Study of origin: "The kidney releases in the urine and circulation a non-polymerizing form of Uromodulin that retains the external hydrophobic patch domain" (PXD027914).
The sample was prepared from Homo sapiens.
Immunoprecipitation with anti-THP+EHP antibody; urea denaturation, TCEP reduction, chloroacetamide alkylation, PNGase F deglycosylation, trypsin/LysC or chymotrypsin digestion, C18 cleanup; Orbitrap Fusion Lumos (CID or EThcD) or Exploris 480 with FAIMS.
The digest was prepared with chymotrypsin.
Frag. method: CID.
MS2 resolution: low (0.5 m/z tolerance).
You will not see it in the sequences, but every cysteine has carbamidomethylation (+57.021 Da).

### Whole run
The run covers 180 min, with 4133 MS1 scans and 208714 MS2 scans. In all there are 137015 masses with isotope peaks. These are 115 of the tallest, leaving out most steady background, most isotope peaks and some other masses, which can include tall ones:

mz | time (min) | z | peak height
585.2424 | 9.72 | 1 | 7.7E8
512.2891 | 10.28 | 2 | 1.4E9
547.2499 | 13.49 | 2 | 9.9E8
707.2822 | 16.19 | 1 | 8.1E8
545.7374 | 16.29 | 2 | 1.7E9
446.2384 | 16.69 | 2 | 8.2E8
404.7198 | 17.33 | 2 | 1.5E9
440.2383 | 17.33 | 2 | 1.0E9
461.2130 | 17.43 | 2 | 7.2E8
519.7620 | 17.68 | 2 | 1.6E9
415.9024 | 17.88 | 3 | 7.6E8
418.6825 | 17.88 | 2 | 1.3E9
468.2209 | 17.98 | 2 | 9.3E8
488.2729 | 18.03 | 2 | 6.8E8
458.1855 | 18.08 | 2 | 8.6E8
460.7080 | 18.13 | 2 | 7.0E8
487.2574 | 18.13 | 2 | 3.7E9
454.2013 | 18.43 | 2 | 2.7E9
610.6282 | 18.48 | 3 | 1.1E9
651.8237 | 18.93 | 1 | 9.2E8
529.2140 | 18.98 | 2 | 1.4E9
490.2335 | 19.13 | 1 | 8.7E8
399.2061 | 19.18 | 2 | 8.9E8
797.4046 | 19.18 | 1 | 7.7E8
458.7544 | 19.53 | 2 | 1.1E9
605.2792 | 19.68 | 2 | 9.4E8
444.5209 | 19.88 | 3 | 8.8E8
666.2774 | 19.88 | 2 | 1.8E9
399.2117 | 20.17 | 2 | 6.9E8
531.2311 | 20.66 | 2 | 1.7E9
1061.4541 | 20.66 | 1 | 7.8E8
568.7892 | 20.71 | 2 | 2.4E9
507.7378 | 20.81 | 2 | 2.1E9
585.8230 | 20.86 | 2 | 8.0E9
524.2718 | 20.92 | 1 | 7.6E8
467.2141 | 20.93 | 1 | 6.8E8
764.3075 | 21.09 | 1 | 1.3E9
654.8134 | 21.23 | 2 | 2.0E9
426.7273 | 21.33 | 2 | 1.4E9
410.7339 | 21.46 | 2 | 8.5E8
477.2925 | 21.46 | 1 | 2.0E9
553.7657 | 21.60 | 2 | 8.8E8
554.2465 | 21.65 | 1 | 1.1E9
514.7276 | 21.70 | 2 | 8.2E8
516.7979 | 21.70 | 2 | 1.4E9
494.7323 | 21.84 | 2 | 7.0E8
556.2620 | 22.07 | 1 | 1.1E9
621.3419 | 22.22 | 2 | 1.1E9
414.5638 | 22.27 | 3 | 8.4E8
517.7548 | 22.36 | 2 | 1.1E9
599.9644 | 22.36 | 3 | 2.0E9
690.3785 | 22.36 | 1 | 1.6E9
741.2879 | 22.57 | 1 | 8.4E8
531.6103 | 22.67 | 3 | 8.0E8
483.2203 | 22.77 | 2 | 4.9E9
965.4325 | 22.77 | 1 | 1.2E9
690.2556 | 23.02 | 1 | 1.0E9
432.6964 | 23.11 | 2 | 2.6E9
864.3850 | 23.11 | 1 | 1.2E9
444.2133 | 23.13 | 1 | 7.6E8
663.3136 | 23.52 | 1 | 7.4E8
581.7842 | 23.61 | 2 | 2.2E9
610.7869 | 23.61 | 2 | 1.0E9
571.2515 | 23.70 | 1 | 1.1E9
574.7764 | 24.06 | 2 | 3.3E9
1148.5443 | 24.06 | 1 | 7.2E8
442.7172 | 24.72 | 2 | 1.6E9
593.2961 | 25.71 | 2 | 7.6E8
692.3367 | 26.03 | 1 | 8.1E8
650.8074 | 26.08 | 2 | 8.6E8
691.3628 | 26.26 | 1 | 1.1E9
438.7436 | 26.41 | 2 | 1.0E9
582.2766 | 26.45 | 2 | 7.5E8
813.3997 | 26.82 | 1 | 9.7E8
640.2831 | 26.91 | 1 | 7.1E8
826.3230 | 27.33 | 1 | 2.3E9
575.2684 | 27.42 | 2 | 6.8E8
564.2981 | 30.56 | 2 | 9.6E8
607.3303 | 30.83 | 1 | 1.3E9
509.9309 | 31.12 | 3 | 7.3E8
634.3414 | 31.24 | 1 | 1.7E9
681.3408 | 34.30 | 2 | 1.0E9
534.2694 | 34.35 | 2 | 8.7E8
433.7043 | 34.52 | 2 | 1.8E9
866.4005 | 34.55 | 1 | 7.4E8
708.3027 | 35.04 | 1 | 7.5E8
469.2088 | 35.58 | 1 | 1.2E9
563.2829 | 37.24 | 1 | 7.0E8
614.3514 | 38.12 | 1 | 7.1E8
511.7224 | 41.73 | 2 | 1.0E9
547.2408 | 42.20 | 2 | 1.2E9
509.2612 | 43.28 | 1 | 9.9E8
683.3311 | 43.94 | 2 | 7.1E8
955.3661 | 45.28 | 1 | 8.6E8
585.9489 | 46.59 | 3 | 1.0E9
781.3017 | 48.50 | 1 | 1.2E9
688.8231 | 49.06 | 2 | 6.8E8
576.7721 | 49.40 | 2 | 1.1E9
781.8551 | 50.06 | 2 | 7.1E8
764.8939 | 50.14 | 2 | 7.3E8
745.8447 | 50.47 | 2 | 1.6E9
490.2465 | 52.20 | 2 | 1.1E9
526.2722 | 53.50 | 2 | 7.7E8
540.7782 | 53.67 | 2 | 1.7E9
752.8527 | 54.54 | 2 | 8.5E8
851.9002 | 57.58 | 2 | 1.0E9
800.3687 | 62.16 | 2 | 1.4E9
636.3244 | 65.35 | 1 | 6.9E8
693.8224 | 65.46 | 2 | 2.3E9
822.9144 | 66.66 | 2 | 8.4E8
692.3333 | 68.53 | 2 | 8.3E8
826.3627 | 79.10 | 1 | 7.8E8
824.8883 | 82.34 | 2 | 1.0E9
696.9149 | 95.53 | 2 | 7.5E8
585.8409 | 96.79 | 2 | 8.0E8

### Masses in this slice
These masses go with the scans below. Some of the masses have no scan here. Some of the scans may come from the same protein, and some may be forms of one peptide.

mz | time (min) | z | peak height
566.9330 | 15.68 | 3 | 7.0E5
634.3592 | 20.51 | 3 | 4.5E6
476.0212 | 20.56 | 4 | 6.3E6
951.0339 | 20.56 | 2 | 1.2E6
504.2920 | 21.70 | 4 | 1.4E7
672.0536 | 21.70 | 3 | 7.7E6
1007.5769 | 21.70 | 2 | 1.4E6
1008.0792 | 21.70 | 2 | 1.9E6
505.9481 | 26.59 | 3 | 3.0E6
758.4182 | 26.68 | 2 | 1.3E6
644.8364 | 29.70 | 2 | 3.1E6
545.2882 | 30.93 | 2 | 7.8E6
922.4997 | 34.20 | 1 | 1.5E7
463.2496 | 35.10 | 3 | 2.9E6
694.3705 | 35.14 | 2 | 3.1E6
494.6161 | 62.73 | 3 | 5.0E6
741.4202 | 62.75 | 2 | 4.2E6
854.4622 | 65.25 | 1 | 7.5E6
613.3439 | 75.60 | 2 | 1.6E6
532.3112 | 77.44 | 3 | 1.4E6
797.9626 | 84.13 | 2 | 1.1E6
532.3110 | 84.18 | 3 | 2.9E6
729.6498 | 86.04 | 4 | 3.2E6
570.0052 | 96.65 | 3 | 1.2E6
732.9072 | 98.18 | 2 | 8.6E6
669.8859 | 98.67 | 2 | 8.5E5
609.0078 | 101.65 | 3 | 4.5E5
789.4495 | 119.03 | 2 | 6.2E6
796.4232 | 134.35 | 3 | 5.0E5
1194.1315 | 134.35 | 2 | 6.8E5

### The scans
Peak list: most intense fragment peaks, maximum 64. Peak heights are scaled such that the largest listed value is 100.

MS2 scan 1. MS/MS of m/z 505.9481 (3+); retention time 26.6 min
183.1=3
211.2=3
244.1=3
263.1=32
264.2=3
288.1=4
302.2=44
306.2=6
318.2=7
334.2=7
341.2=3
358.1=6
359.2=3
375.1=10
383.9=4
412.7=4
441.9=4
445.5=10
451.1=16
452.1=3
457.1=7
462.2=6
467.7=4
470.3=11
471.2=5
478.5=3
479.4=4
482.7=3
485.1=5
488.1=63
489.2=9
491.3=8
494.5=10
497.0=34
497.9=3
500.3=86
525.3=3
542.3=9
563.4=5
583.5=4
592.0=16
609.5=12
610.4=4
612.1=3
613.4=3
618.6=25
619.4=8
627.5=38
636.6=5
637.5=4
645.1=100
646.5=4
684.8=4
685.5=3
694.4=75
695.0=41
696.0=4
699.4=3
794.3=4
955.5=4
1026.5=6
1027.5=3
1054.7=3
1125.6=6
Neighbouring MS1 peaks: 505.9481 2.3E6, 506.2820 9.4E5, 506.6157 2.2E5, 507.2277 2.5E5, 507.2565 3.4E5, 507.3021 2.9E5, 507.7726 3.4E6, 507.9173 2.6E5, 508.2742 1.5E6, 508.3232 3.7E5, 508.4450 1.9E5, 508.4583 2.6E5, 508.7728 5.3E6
Peak identities:
263.1,y2+
334.2,y3+
462.2,y4+
488.1,y8++
609.5,y10++
645.1,y11++
694.4,y12++
542.3,b5+
470.3,b8++
1054.7,b9+
592.0,b10++
627.5,b11++
451.1,b12+++
211.2,b2-NH3+
525.3,b5-NH3+
618.6,b11-H2O++
500.3,prec-H2O+++
Interpretation: KVAQDQLRDKAPF - high

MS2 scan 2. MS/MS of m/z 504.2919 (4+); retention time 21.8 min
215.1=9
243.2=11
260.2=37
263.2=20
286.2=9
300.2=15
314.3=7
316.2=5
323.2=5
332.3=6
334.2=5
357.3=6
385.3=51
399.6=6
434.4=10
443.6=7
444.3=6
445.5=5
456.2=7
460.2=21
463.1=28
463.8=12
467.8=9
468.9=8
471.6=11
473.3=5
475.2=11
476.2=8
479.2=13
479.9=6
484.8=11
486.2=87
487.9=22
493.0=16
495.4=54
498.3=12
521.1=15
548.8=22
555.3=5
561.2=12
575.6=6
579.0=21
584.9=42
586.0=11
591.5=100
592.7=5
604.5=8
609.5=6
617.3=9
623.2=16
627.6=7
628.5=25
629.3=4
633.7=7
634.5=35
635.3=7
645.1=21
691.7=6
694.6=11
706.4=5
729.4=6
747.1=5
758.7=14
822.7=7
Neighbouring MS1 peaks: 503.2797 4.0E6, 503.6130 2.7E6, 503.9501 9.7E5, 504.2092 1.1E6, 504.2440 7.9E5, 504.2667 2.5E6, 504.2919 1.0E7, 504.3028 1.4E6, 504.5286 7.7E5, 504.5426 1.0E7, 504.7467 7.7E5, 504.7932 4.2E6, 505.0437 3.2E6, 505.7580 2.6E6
Compared with scan 1, this peptide measures about 498.32 Da heavier. The peaks in common include scan 1's y2+, y3+, y8++, y11++ and y12++. Shifted by that mass, divided by the ion's charge: scan 1's b12+++ to 617.3 (b16+++ here).
Peak identities:
263.2,y2+
334.2,y3+
487.9,y8++
645.1,y11++
694.6,y12++
758.7,y13++
822.7,y14++
548.8,y14+++
591.5,y15+++
634.5,y16+++
243.2,b2+
627.6,b5+
521.1,b9++
561.2,b14+++
617.3,b16+++
316.2,y3-H2O+
444.3,y4-H2O+
215.1,a2+
584.9,b10++ or b15+++
Interpretation: LEKKKVAQDQLRDKAPF - high

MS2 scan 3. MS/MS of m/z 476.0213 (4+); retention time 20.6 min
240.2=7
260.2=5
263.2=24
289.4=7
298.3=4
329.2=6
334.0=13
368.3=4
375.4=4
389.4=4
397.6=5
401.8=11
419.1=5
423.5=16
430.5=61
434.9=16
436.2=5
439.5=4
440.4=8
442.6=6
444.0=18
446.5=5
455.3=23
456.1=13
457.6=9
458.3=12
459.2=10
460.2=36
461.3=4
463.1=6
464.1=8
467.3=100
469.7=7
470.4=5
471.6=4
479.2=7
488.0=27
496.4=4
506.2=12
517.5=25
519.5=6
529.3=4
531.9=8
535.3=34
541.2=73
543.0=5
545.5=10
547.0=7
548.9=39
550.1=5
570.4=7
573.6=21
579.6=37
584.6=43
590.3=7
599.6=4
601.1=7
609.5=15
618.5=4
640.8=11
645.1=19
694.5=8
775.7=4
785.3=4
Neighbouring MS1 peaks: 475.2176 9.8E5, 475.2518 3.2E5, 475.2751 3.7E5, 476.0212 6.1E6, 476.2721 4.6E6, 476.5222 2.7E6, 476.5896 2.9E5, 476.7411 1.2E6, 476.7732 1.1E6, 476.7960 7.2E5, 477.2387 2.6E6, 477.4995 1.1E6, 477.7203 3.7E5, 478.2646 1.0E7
Against scan 2, the neutral mass is about 113.08 Da lighter. The peaks in common include scan 2's y2+, y3+, y8++, y11++, y12++ and y14+++. Shifted by that mass, divided by the ion's charge: that scan's b9++ to 464.1 (b8++ here), b16+++ to 579.6 (b15+++ here).
Peak identities:
263.2,y2+
334.0,y3+
488.0,y8++
545.5,y9++
609.5,y10++
645.1,y11++
430.5,y11+++
694.5,y12++
506.2,y13+++
548.9,y14+++
464.1,b8++
584.6,b10++
579.6,b15+++
368.3,b3-H2O+
455.3,b8-H2O++
Interpretation: EKKKVAQDQLRDKAPF - high

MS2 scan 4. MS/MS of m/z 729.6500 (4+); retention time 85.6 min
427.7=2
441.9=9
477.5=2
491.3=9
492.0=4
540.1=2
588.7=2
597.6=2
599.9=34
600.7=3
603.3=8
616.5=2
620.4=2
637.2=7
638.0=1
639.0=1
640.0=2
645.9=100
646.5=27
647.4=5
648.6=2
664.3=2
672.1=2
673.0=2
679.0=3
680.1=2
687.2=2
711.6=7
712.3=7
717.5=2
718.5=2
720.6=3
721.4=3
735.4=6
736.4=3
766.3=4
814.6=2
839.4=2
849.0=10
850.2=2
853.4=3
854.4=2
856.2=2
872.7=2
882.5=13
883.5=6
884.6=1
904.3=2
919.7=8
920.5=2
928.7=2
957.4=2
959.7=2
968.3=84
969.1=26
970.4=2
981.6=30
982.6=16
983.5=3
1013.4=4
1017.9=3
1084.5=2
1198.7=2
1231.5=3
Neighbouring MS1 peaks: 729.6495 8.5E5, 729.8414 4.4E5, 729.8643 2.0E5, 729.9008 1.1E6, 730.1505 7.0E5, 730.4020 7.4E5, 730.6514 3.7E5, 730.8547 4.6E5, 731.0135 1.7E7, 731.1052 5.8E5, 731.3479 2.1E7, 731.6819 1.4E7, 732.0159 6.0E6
Peak identities:
616.5,y5+
814.6,y15++
919.7,y17++
968.3,y18++
645.9,y18+++
735.4,b7+
882.5,b8+
441.9,b8++
981.6,b9+
603.3,b6-NH3+
491.3,b9++ or y13+++
883.5,b8+ M+1
982.6,b9+ M+1
Interpretation: RGLPPVDFVPPIGVESREPADAAIREK - high

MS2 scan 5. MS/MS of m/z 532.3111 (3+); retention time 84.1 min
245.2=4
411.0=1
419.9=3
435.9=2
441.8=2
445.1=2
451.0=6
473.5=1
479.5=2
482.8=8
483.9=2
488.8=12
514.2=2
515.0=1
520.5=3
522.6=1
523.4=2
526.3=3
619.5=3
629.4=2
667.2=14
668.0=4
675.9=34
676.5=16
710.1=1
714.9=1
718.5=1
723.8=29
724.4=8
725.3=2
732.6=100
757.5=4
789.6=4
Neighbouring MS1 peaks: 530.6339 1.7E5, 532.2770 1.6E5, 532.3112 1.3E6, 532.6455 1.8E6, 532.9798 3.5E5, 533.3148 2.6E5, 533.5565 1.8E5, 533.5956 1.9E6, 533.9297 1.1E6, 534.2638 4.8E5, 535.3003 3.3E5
Peak identities:
245.2,y2+
757.5,y6+
435.9,y7++
419.9,b7++
619.5,b10++
675.9,b11++
732.6,b12++
488.8,b12+++
667.2,b11-H2O++
723.8,b12-H2O++
Interpretation: QKLPEEIQRDILL - high

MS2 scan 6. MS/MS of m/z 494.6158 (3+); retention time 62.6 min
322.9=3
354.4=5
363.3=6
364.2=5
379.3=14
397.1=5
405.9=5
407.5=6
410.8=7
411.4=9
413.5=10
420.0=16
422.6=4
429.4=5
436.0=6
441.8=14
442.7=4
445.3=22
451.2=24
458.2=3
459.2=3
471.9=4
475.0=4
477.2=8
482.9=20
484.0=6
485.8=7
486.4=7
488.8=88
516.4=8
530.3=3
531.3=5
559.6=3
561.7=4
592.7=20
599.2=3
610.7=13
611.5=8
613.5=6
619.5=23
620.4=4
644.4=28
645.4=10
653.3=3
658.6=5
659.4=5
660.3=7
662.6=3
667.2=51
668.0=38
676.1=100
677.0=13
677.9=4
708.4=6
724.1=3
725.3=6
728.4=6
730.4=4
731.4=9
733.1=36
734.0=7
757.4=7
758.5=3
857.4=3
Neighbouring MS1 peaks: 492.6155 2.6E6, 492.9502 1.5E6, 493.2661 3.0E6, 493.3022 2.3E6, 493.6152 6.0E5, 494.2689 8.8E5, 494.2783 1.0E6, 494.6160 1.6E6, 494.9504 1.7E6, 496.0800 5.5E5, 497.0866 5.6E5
Relative to scan 5, this peptide measures about 113.09 Da lighter. The peaks in common include scan 5's b7++, b10++ and b11++. Moved by the same mass, divided by the ion's charge: that scan's b12+++ to 451.2 (b11+++ here), y6+ to 644.4 (y5+ here), y7++ to 379.3 (y6++ here).
Peak identities:
516.4,y4+
644.4,y5+
757.4,y6+
379.3,y6++
725.3,b6+
420.0,b7++
619.5,b10++
413.5,b10+++
676.1,b11++
451.2,b11+++
488.8,prec-H2O+++
645.4,y5+ M+1
758.5,y6+ M+1
Interpretation: QKLPEEIQRDIL - high

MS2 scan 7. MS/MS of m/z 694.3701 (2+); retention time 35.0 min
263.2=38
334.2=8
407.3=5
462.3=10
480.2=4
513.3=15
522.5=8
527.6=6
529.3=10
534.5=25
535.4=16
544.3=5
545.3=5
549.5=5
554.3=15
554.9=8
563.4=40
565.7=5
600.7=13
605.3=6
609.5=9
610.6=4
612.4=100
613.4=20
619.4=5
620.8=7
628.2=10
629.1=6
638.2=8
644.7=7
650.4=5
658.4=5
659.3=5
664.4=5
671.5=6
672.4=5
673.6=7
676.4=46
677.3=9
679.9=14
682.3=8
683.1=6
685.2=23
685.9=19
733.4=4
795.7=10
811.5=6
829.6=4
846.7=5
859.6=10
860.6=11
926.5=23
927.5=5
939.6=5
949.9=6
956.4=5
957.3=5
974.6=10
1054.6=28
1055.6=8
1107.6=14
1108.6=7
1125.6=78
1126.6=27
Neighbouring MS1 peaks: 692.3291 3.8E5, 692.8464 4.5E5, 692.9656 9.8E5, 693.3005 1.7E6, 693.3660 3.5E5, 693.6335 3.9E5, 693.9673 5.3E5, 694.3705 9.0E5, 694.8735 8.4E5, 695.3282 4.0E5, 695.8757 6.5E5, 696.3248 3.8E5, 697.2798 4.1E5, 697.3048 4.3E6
Against scan 1, this peptide measures about 128.10 Da lighter. Shared peaks include scan 1's y2+, y3+, y4+ and y10++. Shifted by that mass, divided by the ion's charge: scan 1's b9+ to 926.5 (b8+ here), b11++ to 563.4 (b10++ here).
Peak identities:
263.2,y2+
334.2,y3+
462.3,y4+
733.4,y6+
974.6,y8+
609.5,y10++
811.5,b7+
926.5,b8+
1054.6,b9+
1125.6,b10+
563.4,b10++
829.6,y7-NH3+
1107.6,b10-H2O+
927.5,b8+ M+1
1055.6,b9+ M+1
1126.6,b10+ M+1
Interpretation: VAQDQLRDKAPF - high

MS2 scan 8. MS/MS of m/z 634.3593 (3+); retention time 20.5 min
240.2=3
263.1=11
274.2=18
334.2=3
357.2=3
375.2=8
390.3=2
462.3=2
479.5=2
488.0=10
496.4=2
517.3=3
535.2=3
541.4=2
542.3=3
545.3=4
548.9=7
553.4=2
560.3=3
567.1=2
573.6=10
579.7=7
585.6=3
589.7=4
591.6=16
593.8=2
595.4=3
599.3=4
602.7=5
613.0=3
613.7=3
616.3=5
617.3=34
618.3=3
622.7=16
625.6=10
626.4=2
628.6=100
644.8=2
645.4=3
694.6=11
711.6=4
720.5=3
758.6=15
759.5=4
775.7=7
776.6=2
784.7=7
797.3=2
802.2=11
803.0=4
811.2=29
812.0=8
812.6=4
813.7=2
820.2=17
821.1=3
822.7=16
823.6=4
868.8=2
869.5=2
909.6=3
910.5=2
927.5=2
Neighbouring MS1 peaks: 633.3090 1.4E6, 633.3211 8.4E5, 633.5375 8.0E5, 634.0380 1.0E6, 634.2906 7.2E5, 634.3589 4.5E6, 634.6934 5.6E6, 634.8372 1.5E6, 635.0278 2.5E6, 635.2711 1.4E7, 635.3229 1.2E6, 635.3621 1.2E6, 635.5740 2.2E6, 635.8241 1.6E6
Same neutral mass as scan 3, in a different charge state and at about the same time. Shared peaks include that scan's y2+, y3+, y8++, y9++, y11++ and y12++.
Peak identities:
263.1,y2+
334.2,y3+
462.3,y4+
488.0,y8++
545.3,y9++
644.8,y11++
694.6,y12++
758.6,y13++
822.7,y14++
591.6,y15+++
812.6,b7+
927.5,b8+
720.5,b12++
820.2,b14++
595.4,b5-H2O+
811.2,b14-H2O++
628.6,prec-H2O+++
813.7,b7+ M+1
Interpretation: EKKKVAQDQLRDKAPF - high

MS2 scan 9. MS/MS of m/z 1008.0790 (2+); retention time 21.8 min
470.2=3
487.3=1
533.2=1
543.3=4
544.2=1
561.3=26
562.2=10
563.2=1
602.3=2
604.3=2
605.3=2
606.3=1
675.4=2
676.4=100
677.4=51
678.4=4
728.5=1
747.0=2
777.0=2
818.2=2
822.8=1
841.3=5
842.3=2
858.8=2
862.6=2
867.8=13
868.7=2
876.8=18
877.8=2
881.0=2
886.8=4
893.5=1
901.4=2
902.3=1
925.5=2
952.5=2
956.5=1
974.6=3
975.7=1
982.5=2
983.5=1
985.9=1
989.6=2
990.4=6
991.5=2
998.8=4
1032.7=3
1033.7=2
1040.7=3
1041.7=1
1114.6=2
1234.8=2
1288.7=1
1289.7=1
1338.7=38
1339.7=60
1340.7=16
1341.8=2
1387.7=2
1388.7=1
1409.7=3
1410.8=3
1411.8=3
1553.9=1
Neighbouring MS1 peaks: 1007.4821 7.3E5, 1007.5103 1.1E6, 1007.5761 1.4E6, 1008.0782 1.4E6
Peak identities:
974.6,y8+
886.8,y15++
925.5,b8+
1040.7,b9+
876.8,b15++
867.8,b15-H2O++ or b15-NH3++
975.7,y8+ M+1
1041.7,b9+ M+1
Interpretation: LEKKKVAQDQLRDKAPF picked at isotope +1 - fairly high

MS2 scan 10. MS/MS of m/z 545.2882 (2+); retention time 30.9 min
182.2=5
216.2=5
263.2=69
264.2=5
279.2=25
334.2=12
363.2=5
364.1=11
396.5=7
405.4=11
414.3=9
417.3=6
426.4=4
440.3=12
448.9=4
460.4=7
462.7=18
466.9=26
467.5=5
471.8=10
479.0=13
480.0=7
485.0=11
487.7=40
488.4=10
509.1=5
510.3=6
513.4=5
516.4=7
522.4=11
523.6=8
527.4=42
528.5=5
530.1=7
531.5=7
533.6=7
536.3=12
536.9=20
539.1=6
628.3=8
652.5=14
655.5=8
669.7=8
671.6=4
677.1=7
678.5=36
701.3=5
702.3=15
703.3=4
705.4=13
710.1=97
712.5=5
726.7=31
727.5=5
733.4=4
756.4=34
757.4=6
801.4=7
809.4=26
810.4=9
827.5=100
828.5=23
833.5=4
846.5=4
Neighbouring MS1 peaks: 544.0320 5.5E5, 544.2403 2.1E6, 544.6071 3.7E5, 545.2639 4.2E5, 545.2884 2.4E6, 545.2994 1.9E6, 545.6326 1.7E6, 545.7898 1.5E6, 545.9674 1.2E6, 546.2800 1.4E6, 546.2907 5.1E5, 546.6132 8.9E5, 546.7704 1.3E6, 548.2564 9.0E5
Relative to scan 7, this peptide measures about 298.16 Da lighter. Recurring here: that scan's y2+, y3+ and y6+. Moved by the same mass, divided by the ion's charge: scan 7's b7+ to 513.4 (b4+ here), b8+ to 628.3 (b5+ here), b9+ to 756.4 (b6+ here), b10+ to 827.5 (b7+ here), b10++ to 414.3 (b7++ here).
Peak identities:
263.2,y2+
334.2,y3+
733.4,y6+
846.5,y7+
487.7,y8++
513.4,b4+
628.3,b5+
756.4,b6+
827.5,b7+
414.3,b7++
809.4,b7-H2O+
216.2,a2+
536.3,prec-H2O++
757.4,b6+ M+1
828.5,b7+ M+1
Interpretation: DQLRDKAPF - high

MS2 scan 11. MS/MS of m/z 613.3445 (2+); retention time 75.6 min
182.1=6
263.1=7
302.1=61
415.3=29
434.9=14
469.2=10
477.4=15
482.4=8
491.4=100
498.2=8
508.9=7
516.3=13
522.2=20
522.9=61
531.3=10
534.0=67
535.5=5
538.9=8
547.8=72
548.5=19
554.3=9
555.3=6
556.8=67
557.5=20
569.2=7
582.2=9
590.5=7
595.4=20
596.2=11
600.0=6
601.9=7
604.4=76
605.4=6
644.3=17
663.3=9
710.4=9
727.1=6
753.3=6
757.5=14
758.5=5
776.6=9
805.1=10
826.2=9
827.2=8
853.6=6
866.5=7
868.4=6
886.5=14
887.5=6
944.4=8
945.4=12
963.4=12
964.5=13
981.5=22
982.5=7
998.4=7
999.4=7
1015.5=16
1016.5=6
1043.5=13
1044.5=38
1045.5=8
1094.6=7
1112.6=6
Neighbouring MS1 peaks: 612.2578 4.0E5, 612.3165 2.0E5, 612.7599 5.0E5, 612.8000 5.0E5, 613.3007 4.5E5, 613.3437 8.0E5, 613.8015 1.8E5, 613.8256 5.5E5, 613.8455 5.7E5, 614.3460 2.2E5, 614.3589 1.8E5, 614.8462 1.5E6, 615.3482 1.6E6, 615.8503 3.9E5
Relative to scan 6, the neutral mass is about 256.15 Da lighter. Recurring here: scan 6's y4+, y5+ and y6+. Moved by the same mass, divided by the ion's charge: that scan's b6+ to 469.2 (b4+ here), b10++ to 491.4 (b8++ here).
Peak identities:
516.3,y4+
644.3,y5+
757.5,y6+
886.5,y7+
1015.5,y8+
1112.6,y9+
556.8,y9++
469.2,b4+
582.2,b5+
710.4,b6+
866.5,b7+
981.5,b8+
491.4,b8++
498.2,y4-H2O+
868.4,y7-H2O+
434.9,y7-H2O++
963.4,b8-H2O+
964.5,b8-NH3+
554.3,a5+
547.8,b9++ or y9-H2O++
604.4,prec-H2O++
758.5,y6+ M+1
887.5,y7+ M+1
982.5,b8+ M+1
1016.5,y8+ M+1
Interpretation: LPEEIQRDIL - high

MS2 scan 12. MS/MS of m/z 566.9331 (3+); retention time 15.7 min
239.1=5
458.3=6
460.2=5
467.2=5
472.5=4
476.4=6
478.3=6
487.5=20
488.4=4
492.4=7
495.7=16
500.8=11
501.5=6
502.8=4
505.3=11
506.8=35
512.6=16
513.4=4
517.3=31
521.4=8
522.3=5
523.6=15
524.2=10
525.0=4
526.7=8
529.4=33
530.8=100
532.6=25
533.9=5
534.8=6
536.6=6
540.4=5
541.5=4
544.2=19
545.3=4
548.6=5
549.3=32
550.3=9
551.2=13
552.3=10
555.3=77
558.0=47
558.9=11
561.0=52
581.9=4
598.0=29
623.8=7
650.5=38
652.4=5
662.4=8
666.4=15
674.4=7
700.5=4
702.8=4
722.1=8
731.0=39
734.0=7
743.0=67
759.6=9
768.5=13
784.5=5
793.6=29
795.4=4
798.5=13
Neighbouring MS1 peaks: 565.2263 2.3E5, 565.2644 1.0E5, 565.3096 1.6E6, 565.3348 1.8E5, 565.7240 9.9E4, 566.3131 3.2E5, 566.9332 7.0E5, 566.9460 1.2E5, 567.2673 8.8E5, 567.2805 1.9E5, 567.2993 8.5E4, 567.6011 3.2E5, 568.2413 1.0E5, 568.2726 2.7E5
Peak identities:
239.1,y2+
505.3,y4+
517.3,y8++
581.9,y9++
650.5,y10++
743.0,y12++
495.7,y12+++
793.6,y13++
529.4,y13+++
666.4,b6+
795.4,b7+
540.4,b9++
598.0,b10++
662.4,b11++
731.0,b12++
759.6,b13++
506.8,b13+++
561.0,prec-H2O+++
Interpretation: ITGKHEERQDEHGY - high

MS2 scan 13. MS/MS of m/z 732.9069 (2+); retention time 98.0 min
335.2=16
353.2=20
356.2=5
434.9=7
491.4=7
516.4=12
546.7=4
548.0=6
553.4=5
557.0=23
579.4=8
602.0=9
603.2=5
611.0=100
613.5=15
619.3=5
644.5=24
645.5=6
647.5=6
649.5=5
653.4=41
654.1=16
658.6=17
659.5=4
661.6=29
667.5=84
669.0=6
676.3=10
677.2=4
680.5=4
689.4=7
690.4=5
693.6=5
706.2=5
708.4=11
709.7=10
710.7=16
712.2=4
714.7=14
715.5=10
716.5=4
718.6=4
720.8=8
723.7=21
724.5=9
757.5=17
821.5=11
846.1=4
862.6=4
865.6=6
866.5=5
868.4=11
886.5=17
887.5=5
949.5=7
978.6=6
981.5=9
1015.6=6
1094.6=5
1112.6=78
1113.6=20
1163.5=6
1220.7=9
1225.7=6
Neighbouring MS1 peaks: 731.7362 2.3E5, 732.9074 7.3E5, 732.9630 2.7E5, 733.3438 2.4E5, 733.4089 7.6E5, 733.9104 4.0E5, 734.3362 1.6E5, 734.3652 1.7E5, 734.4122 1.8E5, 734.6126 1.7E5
Compared with scan 6, this peptide measures about 17.03 Da lighter. Shared peaks include scan 6's y4+, y5+ and y6+. Moved by the same mass, divided by the ion's charge: scan 6's b6+ to 708.4, b10++ to 611.0, b11++ to 667.5.
Peak identities:
516.4,y4+
644.5,y5+
757.5,y6+
886.5,y7+
1015.6,y8+
1112.6,y9+
557.0,y9++
1225.7,y10+
613.5,y10++
353.2,b3+
579.4,b5+
708.4,b6+
821.5,b7+
949.5,b8+
1220.7,b10+
611.0,b10++
667.5,b11++
868.4,y7-H2O+
1094.6,y9-H2O+
335.2,b3-H2O+
680.5,a6+
645.5,y5+ M+1
887.5,y7+ M+1
1113.6,y9+ M+1
Interpretation: (-17.03)-QKLPEEIQRDIL - high

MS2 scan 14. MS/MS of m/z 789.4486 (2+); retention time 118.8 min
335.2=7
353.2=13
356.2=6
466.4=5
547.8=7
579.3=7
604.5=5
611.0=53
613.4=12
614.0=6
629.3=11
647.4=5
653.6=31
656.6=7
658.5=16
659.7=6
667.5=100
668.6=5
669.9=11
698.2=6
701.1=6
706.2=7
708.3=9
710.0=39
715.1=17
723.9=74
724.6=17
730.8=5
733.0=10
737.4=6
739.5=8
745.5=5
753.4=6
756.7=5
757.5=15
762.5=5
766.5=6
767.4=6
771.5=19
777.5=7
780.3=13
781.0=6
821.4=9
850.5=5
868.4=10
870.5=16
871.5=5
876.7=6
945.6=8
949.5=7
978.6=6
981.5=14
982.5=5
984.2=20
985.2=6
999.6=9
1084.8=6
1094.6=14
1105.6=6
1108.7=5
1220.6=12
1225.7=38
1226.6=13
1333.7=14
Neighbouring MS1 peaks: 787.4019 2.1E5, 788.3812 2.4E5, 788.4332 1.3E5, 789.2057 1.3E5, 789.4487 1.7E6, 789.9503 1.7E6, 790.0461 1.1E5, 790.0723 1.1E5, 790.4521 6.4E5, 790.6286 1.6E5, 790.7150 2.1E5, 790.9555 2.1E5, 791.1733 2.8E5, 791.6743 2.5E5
Compared with scan 5, this peptide measures about 17.03 Da lighter. Shared peaks include scan 5's y6+. Moved by the same mass, divided by the ion's charge: that scan's b10++ to 611.0, b11++ to 667.5, b12++ to 723.9.
Peak identities:
629.3,y5+
757.5,y6+
870.5,y7+
999.6,y8+
1225.7,y10+
613.4,y10++
669.9,y11++
353.2,b3+
579.3,b5+
708.3,b6+
821.4,b7+
949.5,b8+
1105.6,b9+
1220.6,b10+
611.0,b10++
1333.7,b11+
667.5,b11++
723.9,b12++
739.5,y6-H2O+
981.5,y8-H2O+
335.2,b3-H2O+
780.3,prec-H2O++
871.5,y7+ M+1
1226.6,y10+ M+1
Interpretation: (-17.03)-QKLPEEIQRDILL - high

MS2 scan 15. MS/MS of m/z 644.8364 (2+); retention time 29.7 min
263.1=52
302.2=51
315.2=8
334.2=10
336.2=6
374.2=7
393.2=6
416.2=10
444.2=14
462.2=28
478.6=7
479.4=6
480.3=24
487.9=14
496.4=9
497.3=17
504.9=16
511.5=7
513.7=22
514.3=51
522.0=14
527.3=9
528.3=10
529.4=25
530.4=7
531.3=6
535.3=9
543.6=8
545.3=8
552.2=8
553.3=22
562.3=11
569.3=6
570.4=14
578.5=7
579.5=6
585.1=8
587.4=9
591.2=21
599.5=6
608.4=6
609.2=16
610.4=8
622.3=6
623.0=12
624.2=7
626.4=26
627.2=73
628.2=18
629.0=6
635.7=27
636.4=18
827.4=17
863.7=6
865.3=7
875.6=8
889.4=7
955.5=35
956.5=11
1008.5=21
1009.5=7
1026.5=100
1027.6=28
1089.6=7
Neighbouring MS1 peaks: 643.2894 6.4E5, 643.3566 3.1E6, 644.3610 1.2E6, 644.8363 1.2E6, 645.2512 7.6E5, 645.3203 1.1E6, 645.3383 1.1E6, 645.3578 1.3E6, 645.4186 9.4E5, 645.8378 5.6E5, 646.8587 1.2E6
Relative to scan 7, the neutral mass is about 99.07 Da lighter. Recurring here: that scan's y2+, y3+, y4+ and y10++. Shifted by that mass: scan 7's b8+ to 827.4 (b7+ here), b9+ to 955.5 (b8+ here), b10+ to 1026.5 (b9+ here).
Peak identities:
263.1,y2+
334.2,y3+
462.2,y4+
487.9,y8++
1089.6,y9+
545.3,y9++
609.2,y10++
315.2,b3+
827.4,b7+
955.5,b8+
1026.5,b9+
562.3,b10++
444.2,y4-H2O+
1008.5,b9-H2O+
1027.6,b9+ M+1
Interpretation: AQDQLRDKAPF - high

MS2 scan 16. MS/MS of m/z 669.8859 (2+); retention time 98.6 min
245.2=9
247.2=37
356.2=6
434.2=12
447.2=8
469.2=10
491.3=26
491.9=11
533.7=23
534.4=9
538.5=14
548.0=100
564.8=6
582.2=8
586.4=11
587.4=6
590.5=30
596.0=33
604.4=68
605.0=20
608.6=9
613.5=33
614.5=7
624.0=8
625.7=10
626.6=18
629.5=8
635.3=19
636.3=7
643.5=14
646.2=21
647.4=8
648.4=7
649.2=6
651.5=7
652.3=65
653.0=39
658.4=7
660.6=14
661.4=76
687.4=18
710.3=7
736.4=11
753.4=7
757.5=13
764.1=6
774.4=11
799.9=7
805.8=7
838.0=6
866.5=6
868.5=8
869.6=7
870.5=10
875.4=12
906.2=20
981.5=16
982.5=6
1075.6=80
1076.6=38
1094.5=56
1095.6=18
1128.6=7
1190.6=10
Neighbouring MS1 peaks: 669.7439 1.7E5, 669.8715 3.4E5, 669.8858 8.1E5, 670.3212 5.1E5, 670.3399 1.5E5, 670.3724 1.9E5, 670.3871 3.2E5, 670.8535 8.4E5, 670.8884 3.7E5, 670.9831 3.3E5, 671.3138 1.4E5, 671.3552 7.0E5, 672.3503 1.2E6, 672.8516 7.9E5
Compared with scan 11, the neutral mass is about 113.08 Da heavier. The peaks in common include that scan's b4+, b5+, b6+, b7+ and b8+. Shifted by that mass, divided by the ion's charge: scan 11's b8++ to 548.0 (b9++ here), y4+ to 629.5 (y5+ here), y5+ to 757.5 (y6+ here), y6+ to 870.5 (y7+ here), y8+ to 1128.6 (y9+ here).
Peak identities:
245.2,y2+
629.5,y5+
757.5,y6+
870.5,y7+
1128.6,y9+
564.8,y9++
613.5,y10++
469.2,b4+
582.2,b5+
710.3,b6+
866.5,b7+
981.5,b8+
1094.5,b9+
548.0,b9++
1190.6,b10-NH3+
491.3,b8++ or y8-H2O++
604.4,b10++ or y10-H2O++
1095.6,b9+ M+1
Interpretation: LPEEIQRDILL - high

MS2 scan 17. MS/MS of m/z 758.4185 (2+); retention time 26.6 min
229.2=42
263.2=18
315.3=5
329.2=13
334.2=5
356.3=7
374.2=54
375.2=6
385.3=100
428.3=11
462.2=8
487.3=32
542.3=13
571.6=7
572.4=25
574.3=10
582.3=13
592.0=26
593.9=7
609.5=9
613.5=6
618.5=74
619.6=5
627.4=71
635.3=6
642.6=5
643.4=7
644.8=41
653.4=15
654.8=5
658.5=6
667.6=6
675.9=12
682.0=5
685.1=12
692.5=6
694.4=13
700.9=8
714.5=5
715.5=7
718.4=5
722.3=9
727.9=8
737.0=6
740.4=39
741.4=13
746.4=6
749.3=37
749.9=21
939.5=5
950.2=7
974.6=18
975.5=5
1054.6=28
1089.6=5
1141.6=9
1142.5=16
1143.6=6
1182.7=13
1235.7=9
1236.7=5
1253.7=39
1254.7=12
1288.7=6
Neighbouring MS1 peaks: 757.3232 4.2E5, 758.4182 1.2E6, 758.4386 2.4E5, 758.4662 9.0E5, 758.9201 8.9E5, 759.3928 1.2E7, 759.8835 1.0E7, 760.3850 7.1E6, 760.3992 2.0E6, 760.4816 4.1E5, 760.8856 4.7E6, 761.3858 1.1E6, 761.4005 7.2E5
The same neutral mass as scan 1, in a different charge state and at about the same time. The peaks in common include that scan's b10++, b11++, y2+, y3+, y4+, y10++, y11++ and y12++.
Peak identities:
263.2,y2+
334.2,y3+
462.2,y4+
974.6,y8+
1089.6,y9+
609.5,y10++
1288.7,y11+
644.8,y11++
694.4,y12++
542.3,b5+
939.5,b8+
1054.6,b9+
1182.7,b10+
592.0,b10++
1253.7,b11+
627.4,b11++
675.9,b12++
715.5,y6-H2O+
653.4,b6-NH3+
1235.7,b11-H2O+
749.3,prec-H2O++
975.5,y8+ M+1
1254.7,b11+ M+1
Interpretation: KVAQDQLRDKAPF - high

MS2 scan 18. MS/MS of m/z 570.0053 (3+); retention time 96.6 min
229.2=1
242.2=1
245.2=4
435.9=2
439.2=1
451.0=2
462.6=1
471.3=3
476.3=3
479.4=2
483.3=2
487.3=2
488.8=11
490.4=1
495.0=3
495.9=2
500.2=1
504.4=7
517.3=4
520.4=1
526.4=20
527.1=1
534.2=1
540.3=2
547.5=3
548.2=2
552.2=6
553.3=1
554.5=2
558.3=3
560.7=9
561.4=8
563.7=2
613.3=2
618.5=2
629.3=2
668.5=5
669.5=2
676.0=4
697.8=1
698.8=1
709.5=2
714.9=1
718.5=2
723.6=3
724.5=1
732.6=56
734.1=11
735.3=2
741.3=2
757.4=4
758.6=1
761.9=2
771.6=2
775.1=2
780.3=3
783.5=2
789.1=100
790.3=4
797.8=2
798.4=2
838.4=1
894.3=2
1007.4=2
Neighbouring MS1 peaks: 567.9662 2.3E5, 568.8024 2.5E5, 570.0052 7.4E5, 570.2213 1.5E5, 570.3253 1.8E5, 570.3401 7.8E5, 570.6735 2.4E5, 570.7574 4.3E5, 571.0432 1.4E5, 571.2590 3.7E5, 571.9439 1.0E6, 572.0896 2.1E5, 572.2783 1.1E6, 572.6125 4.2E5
Relative to scan 5, the neutral mass is about 113.08 Da heavier. The peaks in common include scan 5's y2+ and y6+. Shifted by that mass, divided by the ion's charge: scan 5's b7++ to 476.3 (b8++ here), b10++ to 676.0 (b11++ here), b11++ to 732.6 (b12++ here), b12++ to 789.1 (b13++ here).
Peak identities:
245.2,y2+
757.4,y6+
613.3,y10++
734.1,y12++
476.3,b8++
540.3,b9++
676.0,b11++
732.6,b12++
488.8,b12+++
789.1,b13++
723.6,b12-H2O++
526.4,b13+++ or y13-H2O+++
758.6,y6+ M+1
Interpretation: LQKLPEEIQRDILL - high

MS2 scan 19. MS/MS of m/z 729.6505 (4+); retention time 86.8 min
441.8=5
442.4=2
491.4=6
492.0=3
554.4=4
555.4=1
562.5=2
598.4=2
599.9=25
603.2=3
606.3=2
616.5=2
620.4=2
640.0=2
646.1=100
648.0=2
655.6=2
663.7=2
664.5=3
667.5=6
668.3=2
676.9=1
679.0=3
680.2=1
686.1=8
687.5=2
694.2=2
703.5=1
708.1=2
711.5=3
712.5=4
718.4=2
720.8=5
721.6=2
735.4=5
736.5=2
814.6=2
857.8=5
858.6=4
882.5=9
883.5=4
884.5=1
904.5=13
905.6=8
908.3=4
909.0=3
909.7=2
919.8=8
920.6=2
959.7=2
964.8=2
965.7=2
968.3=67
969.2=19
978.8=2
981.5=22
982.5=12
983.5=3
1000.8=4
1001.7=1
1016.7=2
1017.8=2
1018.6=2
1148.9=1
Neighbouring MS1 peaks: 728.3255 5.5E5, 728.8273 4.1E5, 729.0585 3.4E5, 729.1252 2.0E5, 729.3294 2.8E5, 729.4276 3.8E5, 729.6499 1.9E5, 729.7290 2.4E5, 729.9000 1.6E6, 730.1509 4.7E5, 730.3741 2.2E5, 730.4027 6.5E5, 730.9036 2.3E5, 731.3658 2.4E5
The same precursor as scan 4. Recurring here: that scan's b7+, b8+, b9+, y5+, y15++, y17++, y18++ and y18+++.
Peak identities:
616.5,y5+
687.5,y6+
814.6,y15++
919.8,y17++
968.3,y18++
646.1,y18+++
735.4,b7+
882.5,b8+
981.5,b9+
598.4,y5-H2O+
883.5,b8+ M+1
982.5,b9+ M+1
Interpretation: RGLPPVDFVPPIGVESREPADAAIREK - fairly high

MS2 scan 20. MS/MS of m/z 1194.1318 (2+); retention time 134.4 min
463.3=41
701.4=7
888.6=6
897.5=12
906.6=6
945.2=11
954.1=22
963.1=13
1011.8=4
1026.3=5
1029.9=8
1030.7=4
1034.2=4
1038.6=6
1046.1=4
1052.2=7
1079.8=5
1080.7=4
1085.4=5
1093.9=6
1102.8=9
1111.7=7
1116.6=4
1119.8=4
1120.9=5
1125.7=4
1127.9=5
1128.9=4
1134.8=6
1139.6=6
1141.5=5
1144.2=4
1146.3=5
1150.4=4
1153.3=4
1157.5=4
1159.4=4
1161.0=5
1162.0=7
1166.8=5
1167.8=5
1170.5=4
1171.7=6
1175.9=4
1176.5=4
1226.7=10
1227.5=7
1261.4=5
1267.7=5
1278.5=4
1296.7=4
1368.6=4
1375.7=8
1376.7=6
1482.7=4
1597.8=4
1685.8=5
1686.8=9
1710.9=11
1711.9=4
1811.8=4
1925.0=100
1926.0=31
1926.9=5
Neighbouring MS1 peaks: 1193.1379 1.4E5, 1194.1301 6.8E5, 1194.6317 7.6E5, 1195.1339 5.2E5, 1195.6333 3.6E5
Peak identities:
463.3,y4+
1038.6,b10+
1139.6,b11+
1267.7,b12+
1597.8,b15+
1710.9,b16+
1811.8,b17+
1925.0,b18+
963.1,b18++
897.5,b17-H2O++
954.1,b18-H2O++
1102.8,b21-H2O++
1711.9,b16+ M+1
1926.0,b18+ M+1
Interpretation: TVEAPMPKLATQSNEITIPVTF - high

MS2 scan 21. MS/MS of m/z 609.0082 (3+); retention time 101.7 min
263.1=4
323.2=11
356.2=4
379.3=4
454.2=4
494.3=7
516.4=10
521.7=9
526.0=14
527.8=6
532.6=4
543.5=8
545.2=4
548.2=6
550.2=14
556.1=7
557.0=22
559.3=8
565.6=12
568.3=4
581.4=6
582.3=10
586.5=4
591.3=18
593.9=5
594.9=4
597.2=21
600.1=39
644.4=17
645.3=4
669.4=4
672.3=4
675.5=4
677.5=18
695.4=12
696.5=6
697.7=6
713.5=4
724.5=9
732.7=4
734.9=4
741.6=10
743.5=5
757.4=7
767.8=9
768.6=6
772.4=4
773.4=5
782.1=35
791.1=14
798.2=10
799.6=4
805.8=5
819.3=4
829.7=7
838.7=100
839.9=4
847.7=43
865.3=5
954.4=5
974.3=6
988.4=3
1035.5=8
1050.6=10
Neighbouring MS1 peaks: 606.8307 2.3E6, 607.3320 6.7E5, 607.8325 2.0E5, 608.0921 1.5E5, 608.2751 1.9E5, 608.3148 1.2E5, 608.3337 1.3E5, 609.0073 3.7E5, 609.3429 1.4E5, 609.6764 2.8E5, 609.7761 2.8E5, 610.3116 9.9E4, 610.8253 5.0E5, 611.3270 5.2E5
Compared with scan 6, the neutral mass is about 343.18 Da heavier. Shared peaks include scan 6's y4+, y5+ and y6+. Shifted by that mass, divided by the ion's charge: scan 6's b7++ to 591.3 (b10++ here), b10++ to 791.1 (b13++ here), b11++ to 847.7 (b14++ here), b11+++ to 565.6 (b14+++ here).
Peak identities:
516.4,y4+
644.4,y5+
757.4,y6+
557.0,y9++
677.5,y11++
741.6,y12++
798.2,y13++
600.1,b5+
713.5,b6+
591.3,b10++
791.1,b13++
847.7,b14++
565.6,b14+++
695.4,b6-H2O+
1050.6,b9-H2O+
526.0,b9-H2O++
724.5,b12-H2O++
782.1,b13-H2O++
838.7,b14-H2O++
582.3,b5-H2O+ or b10-H2O++
645.3,y5+ M+1
696.5,b6-H2O+ M+1
Interpretation: ETLQKLPEEIQRDIL - high

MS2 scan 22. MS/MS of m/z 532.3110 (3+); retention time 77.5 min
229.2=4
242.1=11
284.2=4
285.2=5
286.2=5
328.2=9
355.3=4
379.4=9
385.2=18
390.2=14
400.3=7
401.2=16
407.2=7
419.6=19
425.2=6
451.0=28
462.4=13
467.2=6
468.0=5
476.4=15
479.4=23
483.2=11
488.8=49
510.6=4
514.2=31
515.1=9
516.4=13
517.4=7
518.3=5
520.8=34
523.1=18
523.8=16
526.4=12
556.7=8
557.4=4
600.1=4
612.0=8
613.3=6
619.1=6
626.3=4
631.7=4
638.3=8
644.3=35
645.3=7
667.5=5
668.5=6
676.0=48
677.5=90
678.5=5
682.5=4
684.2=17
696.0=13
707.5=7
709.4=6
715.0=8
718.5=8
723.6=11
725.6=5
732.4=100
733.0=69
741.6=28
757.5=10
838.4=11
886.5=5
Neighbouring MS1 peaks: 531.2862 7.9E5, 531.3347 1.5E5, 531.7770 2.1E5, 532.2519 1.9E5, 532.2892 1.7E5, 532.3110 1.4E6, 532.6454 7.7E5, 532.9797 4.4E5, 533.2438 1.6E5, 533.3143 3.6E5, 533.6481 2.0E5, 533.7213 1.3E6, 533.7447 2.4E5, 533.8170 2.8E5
Against scan 18, the neutral mass is about 113.08 Da lighter. The peaks in common include that scan's b8++, b11++, b12++ and b12+++. Shifted by that mass, divided by the ion's charge: scan 18's y6+ to 644.3 (y5+ here), y10++ to 556.7 (y9++ here), y12++ to 677.5 (y11++ here).
Peak identities:
516.4,y4+
644.3,y5+
757.5,y6+
379.4,y6++
886.5,y7+
556.7,y9++
613.3,y10++
677.5,y11++
741.6,y12++
242.1,b2+
483.2,b4+
709.4,b6+
355.3,b6++
838.4,b7+
419.6,b7++
476.4,b8++
676.0,b11++
451.0,b11+++
732.4,b12++
488.8,b12+++
626.3,y5-H2O+
723.6,b12-H2O++
526.4,prec-H2O+++
645.3,y5+ M+1
Interpretation: LQKLPEEIQRDIL - high

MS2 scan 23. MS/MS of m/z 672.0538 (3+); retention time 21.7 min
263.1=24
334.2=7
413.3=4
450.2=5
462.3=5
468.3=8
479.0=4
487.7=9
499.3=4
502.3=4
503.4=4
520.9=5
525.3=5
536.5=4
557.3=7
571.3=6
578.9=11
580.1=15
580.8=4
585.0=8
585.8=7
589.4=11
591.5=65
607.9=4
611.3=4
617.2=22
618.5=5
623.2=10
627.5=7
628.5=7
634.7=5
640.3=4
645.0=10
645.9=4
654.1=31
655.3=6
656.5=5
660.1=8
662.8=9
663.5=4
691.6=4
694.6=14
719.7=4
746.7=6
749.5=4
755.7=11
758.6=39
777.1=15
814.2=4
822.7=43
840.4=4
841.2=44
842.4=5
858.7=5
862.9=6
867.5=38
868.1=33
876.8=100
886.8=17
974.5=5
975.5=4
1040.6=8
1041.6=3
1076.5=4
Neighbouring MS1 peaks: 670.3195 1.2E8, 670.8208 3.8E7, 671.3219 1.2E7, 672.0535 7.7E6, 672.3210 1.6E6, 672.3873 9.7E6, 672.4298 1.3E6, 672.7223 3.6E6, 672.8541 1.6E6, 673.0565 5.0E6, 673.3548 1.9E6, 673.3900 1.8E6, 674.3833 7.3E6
The same neutral mass as scan 2, in a different charge state and at about the same time. Recurring here: scan 2's y2+, y3+, y8++, y11++, y12++, y13++, y14++ and y15+++.
Peak identities:
263.1,y2+
334.2,y3+
462.3,y4+
974.5,y8+
487.7,y8++
645.0,y11++
694.6,y12++
758.6,y13++
822.7,y14++
886.8,y15++
591.5,y15+++
499.3,b4+
627.5,b5+
1040.6,b9+
520.9,b9++
777.1,b13++
841.2,b14++
876.8,b15++
617.2,b16+++
867.5,b15-H2O++
1041.6,b9+ M+1
Interpretation: LEKKKVAQDQLRDKAPF - high

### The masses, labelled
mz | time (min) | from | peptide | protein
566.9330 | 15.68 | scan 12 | ITGKHEERQDEHGY | HSPB1
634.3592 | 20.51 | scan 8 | EKKKVAQDQLRDKAPF | MAN1A1
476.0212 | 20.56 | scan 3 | EKKKVAQDQLRDKAPF | MAN1A1
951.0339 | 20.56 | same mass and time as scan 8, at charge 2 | EKKKVAQDQLRDKAPF | MAN1A1
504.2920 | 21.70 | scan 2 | LEKKKVAQDQLRDKAPF | MAN1A1
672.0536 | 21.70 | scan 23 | LEKKKVAQDQLRDKAPF | MAN1A1
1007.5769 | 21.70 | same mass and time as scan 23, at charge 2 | LEKKKVAQDQLRDKAPF | MAN1A1
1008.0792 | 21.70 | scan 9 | LEKKKVAQDQLRDKAPF picked at isotope +1 | MAN1A1
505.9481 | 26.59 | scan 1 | KVAQDQLRDKAPF | MAN1A1
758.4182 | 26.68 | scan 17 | KVAQDQLRDKAPF | MAN1A1
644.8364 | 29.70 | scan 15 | AQDQLRDKAPF | MAN1A1
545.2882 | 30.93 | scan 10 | DQLRDKAPF | MAN1A1
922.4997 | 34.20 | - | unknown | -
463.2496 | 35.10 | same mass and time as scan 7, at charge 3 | VAQDQLRDKAPF | MAN1A1
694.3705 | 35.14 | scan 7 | VAQDQLRDKAPF | MAN1A1
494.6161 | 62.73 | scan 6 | QKLPEEIQRDIL | MAN1A1
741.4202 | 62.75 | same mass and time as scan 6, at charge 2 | QKLPEEIQRDIL | MAN1A1
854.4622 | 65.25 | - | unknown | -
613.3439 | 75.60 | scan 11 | LPEEIQRDIL | MAN1A1
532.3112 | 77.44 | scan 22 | LQKLPEEIQRDIL | MAN1A1
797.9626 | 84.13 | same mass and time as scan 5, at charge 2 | QKLPEEIQRDILL | MAN1A1
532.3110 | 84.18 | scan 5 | QKLPEEIQRDILL | MAN1A1
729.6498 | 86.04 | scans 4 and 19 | RGLPPVDFVPPIGVESREPADAAIREK | MAN1A1
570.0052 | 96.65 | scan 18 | LQKLPEEIQRDILL | MAN1A1
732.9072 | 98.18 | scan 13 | (-17.03)-QKLPEEIQRDIL | MAN1A1
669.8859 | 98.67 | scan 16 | LPEEIQRDILL | MAN1A1
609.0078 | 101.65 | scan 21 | ETLQKLPEEIQRDIL | MAN1A1
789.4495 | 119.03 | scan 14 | (-17.03)-QKLPEEIQRDILL | MAN1A1
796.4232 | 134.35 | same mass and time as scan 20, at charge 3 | TVEAPMPKLATQSNEITIPVTF | HSPB1
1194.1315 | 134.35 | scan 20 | TVEAPMPKLATQSNEITIPVTF | HSPB1

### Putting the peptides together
- Scans 1, 2, 3, 4, 5, 6, 7, 8, 9, 10, 11, 13, 14, 15, 16, 17, 18, 19, 21, 22 and 23: 14 peptides of Mannosyl-oligosaccharide 1,2-alpha-mannosidase IA (MAN1A1, P33908). These scans cover residues 137-195 of its 653 residues.
- Scans 12 and 20: 2 peptides of Heat shock protein beta-1 (HSPB1, P04792). These scans cover residues 120-133 and 164-185 of its 205 residues.